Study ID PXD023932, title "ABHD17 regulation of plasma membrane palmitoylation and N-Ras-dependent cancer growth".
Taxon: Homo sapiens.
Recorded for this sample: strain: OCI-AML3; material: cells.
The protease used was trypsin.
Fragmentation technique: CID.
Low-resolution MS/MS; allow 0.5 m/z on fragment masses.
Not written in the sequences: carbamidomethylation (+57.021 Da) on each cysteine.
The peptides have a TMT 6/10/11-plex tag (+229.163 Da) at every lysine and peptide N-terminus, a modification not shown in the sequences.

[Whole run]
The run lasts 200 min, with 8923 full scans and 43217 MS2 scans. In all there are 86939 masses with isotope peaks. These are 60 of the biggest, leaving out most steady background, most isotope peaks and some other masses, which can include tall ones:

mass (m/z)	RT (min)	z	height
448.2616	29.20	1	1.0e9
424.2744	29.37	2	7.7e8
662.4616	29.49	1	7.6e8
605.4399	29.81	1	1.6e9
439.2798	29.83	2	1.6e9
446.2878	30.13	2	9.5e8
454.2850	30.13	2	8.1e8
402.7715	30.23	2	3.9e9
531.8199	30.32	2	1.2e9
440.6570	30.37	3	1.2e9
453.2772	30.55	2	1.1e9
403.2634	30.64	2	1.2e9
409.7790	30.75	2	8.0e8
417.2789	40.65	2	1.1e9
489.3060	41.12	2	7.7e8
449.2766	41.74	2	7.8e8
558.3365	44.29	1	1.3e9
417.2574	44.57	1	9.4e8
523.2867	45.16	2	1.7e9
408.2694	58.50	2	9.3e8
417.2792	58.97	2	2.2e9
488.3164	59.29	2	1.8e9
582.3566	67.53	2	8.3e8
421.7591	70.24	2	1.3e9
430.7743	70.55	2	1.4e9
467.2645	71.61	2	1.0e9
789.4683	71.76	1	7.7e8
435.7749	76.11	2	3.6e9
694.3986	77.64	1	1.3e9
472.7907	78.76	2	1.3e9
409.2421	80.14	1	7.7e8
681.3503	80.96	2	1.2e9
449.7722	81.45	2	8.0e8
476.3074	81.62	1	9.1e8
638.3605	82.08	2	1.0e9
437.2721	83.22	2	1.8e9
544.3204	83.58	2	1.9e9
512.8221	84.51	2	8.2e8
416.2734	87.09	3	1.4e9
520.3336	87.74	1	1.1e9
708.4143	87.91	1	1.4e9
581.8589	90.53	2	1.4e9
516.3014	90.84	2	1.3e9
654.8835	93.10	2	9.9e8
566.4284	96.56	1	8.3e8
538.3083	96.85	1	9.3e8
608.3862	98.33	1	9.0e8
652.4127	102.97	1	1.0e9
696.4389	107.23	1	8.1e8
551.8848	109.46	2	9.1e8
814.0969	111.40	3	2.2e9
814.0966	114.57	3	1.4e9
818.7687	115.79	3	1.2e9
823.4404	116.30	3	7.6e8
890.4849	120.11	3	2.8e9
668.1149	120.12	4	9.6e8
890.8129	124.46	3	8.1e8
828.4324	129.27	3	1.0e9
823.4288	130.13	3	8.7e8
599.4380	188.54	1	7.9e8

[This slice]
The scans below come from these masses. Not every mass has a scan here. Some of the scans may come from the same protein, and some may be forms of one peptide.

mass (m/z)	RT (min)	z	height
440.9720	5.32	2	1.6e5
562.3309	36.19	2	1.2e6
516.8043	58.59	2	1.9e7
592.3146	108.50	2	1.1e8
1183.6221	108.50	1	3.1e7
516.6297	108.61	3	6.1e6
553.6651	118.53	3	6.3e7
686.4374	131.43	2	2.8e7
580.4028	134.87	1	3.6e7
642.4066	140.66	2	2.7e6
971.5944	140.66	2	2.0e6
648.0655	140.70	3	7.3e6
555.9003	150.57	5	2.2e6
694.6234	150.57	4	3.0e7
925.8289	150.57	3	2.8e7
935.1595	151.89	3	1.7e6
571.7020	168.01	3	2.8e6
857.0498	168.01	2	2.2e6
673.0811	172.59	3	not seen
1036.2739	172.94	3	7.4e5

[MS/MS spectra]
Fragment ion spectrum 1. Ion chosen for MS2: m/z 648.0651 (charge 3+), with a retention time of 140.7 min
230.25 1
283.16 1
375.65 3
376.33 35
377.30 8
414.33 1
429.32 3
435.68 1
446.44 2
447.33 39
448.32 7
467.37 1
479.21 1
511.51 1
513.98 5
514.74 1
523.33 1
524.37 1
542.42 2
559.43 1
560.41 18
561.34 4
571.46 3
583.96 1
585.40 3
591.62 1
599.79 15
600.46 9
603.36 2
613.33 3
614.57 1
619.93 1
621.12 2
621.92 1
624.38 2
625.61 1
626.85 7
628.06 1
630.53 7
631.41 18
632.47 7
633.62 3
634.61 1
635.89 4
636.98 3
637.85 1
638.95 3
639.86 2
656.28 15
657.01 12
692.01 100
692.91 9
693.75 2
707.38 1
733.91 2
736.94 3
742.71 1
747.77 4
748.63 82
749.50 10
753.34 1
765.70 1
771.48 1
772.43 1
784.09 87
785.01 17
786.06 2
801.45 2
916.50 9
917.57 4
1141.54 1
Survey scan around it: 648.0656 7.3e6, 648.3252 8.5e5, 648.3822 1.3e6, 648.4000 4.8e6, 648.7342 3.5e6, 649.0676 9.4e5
Assigned peaks:
y1 376.33
y2 447.33
y3 560.41
y4 631.41
y8++ 513.98
b6 916.50
b8++ 571.46
b9++ 599.79
b10++ 656.28
b11++ 692.01
b12++ 748.63
b13++ 784.09
y2-H2O 429.32
y1 isotope 377.30
y2 isotope 448.32
y3 isotope 561.34
y4 isotope 632.47
b6 isotope 917.57
Peptide candidates:
  LAPIT(fo)YPQGLALAK: 90%
From: Ras-related C3 botulinum toxin substrate 2 (RAC2, P15153)

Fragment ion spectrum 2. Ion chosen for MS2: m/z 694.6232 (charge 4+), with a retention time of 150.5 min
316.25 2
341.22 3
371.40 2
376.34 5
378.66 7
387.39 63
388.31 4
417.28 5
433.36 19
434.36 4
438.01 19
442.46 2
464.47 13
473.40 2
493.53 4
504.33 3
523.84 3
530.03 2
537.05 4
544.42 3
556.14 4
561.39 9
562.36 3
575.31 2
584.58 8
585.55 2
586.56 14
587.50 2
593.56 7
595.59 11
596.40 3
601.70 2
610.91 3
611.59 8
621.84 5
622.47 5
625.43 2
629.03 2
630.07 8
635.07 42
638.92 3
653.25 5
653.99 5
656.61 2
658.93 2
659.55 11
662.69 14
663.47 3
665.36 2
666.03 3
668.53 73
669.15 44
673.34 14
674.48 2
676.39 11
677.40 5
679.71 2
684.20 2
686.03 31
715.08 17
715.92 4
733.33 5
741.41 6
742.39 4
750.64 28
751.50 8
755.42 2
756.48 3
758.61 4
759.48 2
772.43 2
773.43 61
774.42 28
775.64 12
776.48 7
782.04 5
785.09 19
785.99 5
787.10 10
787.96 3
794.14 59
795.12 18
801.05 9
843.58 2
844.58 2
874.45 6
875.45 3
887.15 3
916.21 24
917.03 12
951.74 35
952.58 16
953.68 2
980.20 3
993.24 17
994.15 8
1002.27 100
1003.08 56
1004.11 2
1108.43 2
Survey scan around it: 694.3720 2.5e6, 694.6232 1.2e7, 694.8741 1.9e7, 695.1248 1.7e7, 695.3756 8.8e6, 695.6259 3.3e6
Assigned peaks:
y1 376.34
y2 433.36
y3 561.39
y4 676.39
y5 773.43
y5++ 387.39
y6 874.45
y6++ 438.01
y9++ 595.59
b11++ 715.08
b12++ 750.64
b13++ 794.14
b15++ 916.21
b16++ 951.74
b17++ 1002.27
b13-H2O++ 785.09
b17-H2O++ 993.24
y2 isotope 434.36
y3 isotope 562.36
y4 isotope 677.40
y5 isotope 774.42
y6 isotope 875.45
Peptide candidates:
  AVFGHPFSLGWASPFATPDQGK: 99%
From: Palmitoyltransferase ZDHHC3 (ZDHHC3, Q9NYG2)

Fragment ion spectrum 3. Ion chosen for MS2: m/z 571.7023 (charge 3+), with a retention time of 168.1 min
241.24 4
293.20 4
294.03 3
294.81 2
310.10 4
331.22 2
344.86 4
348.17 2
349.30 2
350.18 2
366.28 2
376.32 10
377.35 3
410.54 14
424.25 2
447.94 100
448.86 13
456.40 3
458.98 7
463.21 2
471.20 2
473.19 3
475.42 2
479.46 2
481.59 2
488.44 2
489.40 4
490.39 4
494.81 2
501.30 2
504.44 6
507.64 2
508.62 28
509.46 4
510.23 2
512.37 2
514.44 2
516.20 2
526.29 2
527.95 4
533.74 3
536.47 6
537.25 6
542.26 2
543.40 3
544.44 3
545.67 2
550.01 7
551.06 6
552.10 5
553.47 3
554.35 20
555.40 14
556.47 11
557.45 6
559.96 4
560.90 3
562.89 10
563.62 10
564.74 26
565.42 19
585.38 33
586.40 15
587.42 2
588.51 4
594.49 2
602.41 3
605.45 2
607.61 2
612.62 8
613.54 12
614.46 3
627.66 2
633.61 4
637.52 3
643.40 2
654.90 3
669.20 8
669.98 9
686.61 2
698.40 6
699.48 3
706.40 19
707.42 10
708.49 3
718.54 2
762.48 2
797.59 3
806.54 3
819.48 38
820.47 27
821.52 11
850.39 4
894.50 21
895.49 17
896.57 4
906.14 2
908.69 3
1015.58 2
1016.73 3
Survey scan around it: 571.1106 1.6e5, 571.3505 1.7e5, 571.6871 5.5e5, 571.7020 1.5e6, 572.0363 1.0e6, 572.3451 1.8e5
Assigned peaks:
y5 585.38
y6 698.40
y7 797.59
y8 894.50
y8++ 447.94
b4 706.40
b5 819.48
b7 1015.58
b7++ 508.62
b8++ 564.74
b9++ 613.54
y5 isotope 586.40
y6 isotope 699.48
b4 isotope 707.42
Peptide candidates:
  YISLLPVIPVTLR: 99%
From: Sterol regulatory element-binding protein cleavage-activating protein (SCAP, Q12770)

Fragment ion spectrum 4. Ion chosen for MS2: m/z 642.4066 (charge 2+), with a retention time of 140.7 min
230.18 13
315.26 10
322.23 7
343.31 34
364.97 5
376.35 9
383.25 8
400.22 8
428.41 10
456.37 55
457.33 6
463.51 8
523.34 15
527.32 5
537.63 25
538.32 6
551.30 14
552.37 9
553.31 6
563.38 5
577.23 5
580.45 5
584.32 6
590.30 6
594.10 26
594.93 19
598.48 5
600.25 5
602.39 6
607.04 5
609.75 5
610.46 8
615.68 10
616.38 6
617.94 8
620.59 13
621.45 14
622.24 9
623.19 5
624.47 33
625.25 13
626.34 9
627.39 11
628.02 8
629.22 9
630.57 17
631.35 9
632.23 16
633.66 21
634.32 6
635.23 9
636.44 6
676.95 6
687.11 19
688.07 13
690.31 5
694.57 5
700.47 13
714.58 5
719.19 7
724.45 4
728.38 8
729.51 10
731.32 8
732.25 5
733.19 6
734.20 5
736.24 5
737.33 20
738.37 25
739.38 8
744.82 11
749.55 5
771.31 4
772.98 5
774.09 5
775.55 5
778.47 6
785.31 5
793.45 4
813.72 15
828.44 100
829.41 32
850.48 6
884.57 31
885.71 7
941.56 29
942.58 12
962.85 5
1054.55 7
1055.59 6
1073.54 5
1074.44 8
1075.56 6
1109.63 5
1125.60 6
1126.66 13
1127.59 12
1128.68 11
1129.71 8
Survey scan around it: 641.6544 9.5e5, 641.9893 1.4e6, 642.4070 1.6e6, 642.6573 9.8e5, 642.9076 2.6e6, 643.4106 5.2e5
Assigned peaks:
y4 400.22
y6 584.32
y8 828.44
y9 941.56
b1 343.31
b2 456.37
b4 700.47
b6 884.57
b9 1109.63
y4-NH3 383.25
a1 315.26
a2 428.41
p-H2O++ 633.66
b2 isotope 457.33
y8 isotope 829.41
b6 isotope 885.71
y9 isotope 942.58
Peptide candidates:
  LLPFLAPGAR: 99%
From: Protein HGH1 homolog (HGH1, Q9BTY7)

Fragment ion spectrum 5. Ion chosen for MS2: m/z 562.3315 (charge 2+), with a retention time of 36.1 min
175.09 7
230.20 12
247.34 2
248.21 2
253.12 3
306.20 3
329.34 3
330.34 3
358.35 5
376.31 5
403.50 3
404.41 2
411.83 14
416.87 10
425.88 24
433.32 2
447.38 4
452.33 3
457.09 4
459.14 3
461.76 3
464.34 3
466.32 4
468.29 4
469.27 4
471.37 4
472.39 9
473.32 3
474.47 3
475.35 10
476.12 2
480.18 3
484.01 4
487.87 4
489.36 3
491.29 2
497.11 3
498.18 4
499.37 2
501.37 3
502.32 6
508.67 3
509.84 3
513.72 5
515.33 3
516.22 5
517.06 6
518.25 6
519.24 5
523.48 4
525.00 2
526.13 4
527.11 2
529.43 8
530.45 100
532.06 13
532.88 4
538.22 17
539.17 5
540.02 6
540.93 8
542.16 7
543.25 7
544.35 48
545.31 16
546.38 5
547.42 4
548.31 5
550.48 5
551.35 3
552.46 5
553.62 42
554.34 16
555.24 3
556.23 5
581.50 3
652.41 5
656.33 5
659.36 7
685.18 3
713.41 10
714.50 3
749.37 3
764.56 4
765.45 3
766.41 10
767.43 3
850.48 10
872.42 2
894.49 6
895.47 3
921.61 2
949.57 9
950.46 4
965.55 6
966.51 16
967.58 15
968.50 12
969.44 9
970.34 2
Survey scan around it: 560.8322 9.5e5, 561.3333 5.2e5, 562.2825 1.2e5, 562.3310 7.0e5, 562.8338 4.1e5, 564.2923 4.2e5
Assigned peaks:
y1 175.09
y4 468.29
y6 652.41
y7 766.41
b2 472.39
b3 543.25
b4 656.33
b5 713.41
b6 850.48
b6++ 425.88
b7 949.57
b7++ 475.35
y7-NH3 749.37
a3 515.33
p-H2O++ 553.62
b2 isotope 473.32
b5 isotope 714.50
y7 isotope 767.43
b7 isotope 950.46
Peptide candidates:
  QNALGHVR: 99%
From: 1-acyl-sn-glycerol-3-phosphate acyltransferase epsilon (AGPAT5, Q9NUQ2)

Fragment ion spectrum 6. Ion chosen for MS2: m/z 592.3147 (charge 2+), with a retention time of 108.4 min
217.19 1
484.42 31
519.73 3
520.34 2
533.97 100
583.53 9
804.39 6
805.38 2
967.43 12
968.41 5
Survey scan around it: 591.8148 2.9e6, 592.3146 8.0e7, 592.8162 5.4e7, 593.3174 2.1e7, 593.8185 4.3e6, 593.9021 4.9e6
Assigned peaks:
y2 217.19
b5 804.39
b6 967.43
p-H2O++ 583.53
b5 isotope 805.38
b6 isotope 968.41
Peptide candidates:
  ADPYQYVV: 90%
From: Palmitoyltransferase ZDHHC3 (ZDHHC3, Q9NYG2)

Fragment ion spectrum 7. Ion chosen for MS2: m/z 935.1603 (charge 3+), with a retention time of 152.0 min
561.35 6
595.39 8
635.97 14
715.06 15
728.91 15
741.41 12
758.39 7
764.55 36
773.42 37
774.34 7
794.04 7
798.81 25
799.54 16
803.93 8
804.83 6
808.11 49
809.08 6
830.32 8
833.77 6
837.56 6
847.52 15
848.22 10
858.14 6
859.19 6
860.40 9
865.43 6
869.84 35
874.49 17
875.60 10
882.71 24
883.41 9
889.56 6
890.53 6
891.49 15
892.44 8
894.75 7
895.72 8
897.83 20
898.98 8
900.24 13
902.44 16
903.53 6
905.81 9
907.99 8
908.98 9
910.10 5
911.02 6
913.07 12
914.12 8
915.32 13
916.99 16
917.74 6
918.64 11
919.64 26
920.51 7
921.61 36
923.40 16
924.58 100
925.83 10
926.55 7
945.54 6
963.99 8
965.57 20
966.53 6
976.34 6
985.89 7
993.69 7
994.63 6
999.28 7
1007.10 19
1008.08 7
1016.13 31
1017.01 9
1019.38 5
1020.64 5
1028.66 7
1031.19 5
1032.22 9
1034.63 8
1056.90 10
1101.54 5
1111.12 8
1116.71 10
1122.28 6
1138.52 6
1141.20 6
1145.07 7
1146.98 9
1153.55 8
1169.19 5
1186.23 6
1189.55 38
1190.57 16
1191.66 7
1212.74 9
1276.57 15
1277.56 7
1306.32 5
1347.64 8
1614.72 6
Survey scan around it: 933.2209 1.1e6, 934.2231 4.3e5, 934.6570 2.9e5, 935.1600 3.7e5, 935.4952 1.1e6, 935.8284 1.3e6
Against scan 2, the neutral mass is about 28.00 Da heavier. The peaks in common include scan 2's y3, y5, y6 and y9++. Moved by the same mass, divided by the ion's charge: that scan's b11++ to 728.91, b12++ to 764.55, b13++ to 808.11, b16++ to 965.57, b17++ to 1016.13.
Assigned peaks:
y3 561.35
y5 773.42
y6 874.49
y7 945.54
y9 1189.55
y9++ 595.39
y10 1276.57
y11 1347.64
y17++ 1032.22
b5 741.41
b10++ 635.97
b11++ 728.91
b12++ 764.55
b13 1614.72
b13++ 808.11
b16++ 965.57
b17++ 1016.13
b20++ 1186.23
b14-H2O++ 847.52
b17-H2O++ 1007.10
y5 isotope 774.34
y6 isotope 875.60
y9 isotope 1190.57
y10 isotope 1277.56
Peptide candidates:
  AVFGHPFS(fo)LGWASPFATPDQGK: 85%
From: Palmitoyltransferase ZDHHC3 (ZDHHC3, Q9NYG2)

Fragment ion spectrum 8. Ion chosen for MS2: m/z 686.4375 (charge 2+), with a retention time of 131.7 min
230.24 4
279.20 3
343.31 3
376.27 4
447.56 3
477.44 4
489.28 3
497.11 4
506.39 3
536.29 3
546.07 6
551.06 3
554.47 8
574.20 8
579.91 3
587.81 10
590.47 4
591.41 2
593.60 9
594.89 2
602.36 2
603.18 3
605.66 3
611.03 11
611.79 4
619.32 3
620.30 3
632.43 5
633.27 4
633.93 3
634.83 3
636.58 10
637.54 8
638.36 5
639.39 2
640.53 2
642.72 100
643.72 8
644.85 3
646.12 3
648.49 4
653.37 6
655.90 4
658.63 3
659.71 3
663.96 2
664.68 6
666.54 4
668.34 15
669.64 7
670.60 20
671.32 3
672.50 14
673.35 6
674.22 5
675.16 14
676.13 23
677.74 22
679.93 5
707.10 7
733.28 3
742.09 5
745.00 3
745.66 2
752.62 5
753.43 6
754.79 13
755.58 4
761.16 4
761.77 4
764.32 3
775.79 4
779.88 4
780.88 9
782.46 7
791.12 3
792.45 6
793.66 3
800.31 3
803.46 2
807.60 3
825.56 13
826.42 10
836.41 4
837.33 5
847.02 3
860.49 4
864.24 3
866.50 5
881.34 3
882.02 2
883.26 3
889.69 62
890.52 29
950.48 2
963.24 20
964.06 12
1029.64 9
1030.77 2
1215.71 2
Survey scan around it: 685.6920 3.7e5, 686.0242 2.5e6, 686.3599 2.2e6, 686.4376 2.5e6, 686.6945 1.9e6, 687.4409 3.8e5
Assigned peaks:
y1 376.27
y2 477.44
y3 590.47
y4 753.43
y5 866.50
y6 1029.64
b1 343.31
b2 506.39
b3 619.32
b4 782.46
p-H2O++ 677.74
y6 isotope 1030.77
Peptide candidates:
  IYLYLTK: 65%
From: Glycine--tRNA ligase (GARS1, P41250), if the peptide is right

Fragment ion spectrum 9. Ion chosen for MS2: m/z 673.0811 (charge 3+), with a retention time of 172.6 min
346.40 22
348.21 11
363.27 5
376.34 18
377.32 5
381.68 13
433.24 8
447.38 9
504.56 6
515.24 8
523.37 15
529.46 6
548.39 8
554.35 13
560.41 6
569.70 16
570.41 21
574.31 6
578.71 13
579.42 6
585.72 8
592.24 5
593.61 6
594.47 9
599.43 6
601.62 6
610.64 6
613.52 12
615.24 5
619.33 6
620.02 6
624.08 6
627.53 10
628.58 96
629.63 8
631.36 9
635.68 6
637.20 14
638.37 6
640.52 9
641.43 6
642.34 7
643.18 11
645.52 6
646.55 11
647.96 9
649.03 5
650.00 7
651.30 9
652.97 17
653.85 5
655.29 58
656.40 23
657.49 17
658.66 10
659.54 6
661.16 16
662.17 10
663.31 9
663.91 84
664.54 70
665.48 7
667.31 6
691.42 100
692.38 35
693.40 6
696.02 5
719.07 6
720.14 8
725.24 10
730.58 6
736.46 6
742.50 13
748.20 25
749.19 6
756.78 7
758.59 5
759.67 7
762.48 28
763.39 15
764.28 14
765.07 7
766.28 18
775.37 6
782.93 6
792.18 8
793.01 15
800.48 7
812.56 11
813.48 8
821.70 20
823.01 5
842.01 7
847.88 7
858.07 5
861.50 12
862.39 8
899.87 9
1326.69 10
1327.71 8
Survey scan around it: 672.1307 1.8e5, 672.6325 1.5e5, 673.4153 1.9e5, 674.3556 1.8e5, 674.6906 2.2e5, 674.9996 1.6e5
Assigned peaks:
y1 376.34
y2 523.37
y3 594.47
y4 691.42
y4++ 346.40
y5 762.48
y6 861.50
b3 642.34
b5 812.56
b10++ 628.58
b11 1326.69
b11++ 663.91
b13++ 748.20
b14++ 821.70
b11-H2O++ 655.29
y1 isotope 377.32
y4 isotope 692.38
y5 isotope 763.39
y6 isotope 862.39
b11 isotope 1327.71
Peptide candidates:
  LLWGLSGSLVAPAFK: 99%
From: Ras-related protein Rab-44 (RAB44, Q7Z6P3)

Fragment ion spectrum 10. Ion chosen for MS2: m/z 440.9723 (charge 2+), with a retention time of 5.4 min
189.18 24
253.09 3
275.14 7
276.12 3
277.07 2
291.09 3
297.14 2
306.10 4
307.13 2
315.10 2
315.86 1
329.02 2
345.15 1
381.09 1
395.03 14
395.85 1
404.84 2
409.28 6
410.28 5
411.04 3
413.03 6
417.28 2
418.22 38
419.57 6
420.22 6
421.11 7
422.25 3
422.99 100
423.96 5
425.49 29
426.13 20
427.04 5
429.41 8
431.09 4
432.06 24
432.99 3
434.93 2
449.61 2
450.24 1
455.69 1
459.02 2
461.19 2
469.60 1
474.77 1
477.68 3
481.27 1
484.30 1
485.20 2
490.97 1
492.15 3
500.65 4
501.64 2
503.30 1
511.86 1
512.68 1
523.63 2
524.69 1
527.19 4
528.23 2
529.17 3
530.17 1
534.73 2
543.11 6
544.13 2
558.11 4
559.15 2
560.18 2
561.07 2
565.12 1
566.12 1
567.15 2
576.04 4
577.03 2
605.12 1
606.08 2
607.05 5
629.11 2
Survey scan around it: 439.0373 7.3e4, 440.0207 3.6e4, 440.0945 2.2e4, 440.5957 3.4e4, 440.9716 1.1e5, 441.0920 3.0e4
Assigned peaks: none
Peptide candidates: unassigned

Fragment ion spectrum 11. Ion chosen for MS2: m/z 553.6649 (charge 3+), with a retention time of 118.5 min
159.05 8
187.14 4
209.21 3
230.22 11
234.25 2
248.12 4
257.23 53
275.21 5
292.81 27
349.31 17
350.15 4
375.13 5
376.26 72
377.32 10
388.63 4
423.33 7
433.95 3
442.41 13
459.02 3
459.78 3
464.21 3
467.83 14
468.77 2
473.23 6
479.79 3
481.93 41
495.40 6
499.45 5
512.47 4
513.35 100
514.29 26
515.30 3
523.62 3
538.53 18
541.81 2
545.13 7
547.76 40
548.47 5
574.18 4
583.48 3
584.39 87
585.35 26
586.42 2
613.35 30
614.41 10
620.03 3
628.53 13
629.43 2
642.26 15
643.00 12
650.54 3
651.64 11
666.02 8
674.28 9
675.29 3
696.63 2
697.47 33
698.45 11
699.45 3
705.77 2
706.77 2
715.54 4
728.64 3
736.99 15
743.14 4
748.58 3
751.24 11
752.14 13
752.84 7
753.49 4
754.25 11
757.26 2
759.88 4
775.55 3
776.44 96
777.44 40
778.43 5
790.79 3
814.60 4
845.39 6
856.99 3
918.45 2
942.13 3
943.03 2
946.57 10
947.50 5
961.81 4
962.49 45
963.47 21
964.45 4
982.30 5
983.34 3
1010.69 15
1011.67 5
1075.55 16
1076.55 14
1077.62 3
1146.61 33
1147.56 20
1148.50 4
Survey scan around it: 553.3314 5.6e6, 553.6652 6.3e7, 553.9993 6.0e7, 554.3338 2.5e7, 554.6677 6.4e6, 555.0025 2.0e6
Assigned peaks:
y1 376.26
y2 513.35
y2++ 257.23
y3 584.39
y3++ 292.81
y4 697.47
y4++ 349.31
y5++ 442.41
y9++ 666.02
b3 499.45
b4 613.35
b5 776.44
b6 962.49
b6++ 481.93
b7 1075.55
b7++ 538.53
b8 1146.61
b9++ 642.26
p-H2O+++ 547.76
immonium W 159.05
y1 isotope 377.32
y2 isotope 514.29
y3 isotope 585.35
b4 isotope 614.41
y4 isotope 698.45
b5 isotope 777.44
b6 isotope 963.47
b8 isotope 1147.56
Peptide candidates:
  VGINYWLAHK: 99%
From: Alpha-lactalbumin (LALBA, P00711, Bos taurus), a common contaminant

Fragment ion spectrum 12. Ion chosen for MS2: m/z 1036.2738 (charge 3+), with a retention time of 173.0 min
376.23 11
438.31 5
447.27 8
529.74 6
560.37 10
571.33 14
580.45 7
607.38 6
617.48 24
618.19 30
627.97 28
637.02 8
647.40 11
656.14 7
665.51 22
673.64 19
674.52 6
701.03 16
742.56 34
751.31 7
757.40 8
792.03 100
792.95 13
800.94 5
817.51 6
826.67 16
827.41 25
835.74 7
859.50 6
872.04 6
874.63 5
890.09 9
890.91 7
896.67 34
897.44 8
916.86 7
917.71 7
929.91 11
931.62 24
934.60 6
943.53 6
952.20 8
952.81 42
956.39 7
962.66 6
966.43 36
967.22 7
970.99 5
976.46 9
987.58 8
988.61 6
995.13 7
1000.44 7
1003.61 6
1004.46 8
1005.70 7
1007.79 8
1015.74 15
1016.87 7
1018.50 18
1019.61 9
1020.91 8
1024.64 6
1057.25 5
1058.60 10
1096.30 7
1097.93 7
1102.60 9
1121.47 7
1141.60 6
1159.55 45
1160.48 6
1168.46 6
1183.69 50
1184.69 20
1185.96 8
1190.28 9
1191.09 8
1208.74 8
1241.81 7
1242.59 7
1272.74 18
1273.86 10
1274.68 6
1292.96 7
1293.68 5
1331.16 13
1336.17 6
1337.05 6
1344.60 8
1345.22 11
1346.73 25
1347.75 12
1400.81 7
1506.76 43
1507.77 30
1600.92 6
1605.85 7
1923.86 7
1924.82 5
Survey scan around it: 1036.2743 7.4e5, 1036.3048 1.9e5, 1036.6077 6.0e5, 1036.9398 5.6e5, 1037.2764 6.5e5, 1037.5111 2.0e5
Assigned peaks:
y1 376.23
y2 447.27
y3 560.37
y6 859.50
y9 1183.69
y10 1346.73
y11 1506.76
y12 1605.85
b3 607.38
b5 817.51
b8 1058.60
b9 1159.55
b10 1272.74
b11++ 665.51
b12 1400.81
b12++ 701.03
b13++ 751.31
b14 1600.92
b14++ 800.94
b16 1923.86
b16++ 962.66
b23++ 1331.16
b9-H2O 1141.60
b13-H2O++ 742.56
b14-H2O++ 792.03
b15-H2O++ 872.04
b21-H2O++ 1208.74
y7 or b7 987.58
b9 isotope 1160.48
y9 isotope 1184.69
b10 isotope 1273.86
y10 isotope 1347.75
y11 isotope 1507.77
b16 isotope 1924.82
Peptide candidates:
  ITYPLGLATLGATVCYPVQSVIIAK: 99%
From: MICOS complex subunit MIC27 (APOOL, Q6UXV4)

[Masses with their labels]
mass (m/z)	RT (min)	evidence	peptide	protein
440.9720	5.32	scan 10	not assigned	-
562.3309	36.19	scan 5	QNALGHVR	AGPAT5
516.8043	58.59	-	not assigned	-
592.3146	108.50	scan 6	ADPYQYVV	ZDHHC3
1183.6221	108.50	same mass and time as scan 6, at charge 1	ADPYQYVV	ZDHHC3
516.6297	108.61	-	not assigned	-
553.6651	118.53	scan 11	VGINYWLAHK	LALBA of Bos taurus, a contaminant
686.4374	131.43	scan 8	IYLYLTK (uncertain)	GARS1, if the peptide is right
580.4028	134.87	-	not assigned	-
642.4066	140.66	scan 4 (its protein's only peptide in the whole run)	LLPFLAPGAR	HGH1 (rests on one peptide)
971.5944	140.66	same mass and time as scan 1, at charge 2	LAPIT(fo)YPQGLALAK	RAC2
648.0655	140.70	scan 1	LAPIT(fo)YPQGLALAK	RAC2
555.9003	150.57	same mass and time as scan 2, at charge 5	AVFGHPFSLGWASPFATPDQGK	ZDHHC3
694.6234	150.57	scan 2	AVFGHPFSLGWASPFATPDQGK	ZDHHC3
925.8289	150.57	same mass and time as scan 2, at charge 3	AVFGHPFSLGWASPFATPDQGK	ZDHHC3
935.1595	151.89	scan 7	AVFGHPFS(fo)LGWASPFATPDQGK	ZDHHC3
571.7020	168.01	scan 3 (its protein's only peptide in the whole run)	YISLLPVIPVTLR	SCAP (rests on one peptide)
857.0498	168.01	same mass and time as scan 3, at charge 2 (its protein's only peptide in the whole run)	YISLLPVIPVTLR	SCAP (rests on one peptide)
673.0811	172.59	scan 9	LLWGLSGSLVAPAFK	RAB44
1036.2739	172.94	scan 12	ITYPLGLATLGATVCYPVQSVIIAK	APOOL

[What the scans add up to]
- Scans 2, 6 and 7: 2 peptides of Palmitoyltransferase ZDHHC3 (ZDHHC3, Q9NYG2). These scans cover residues 270-299 of its 299 residues.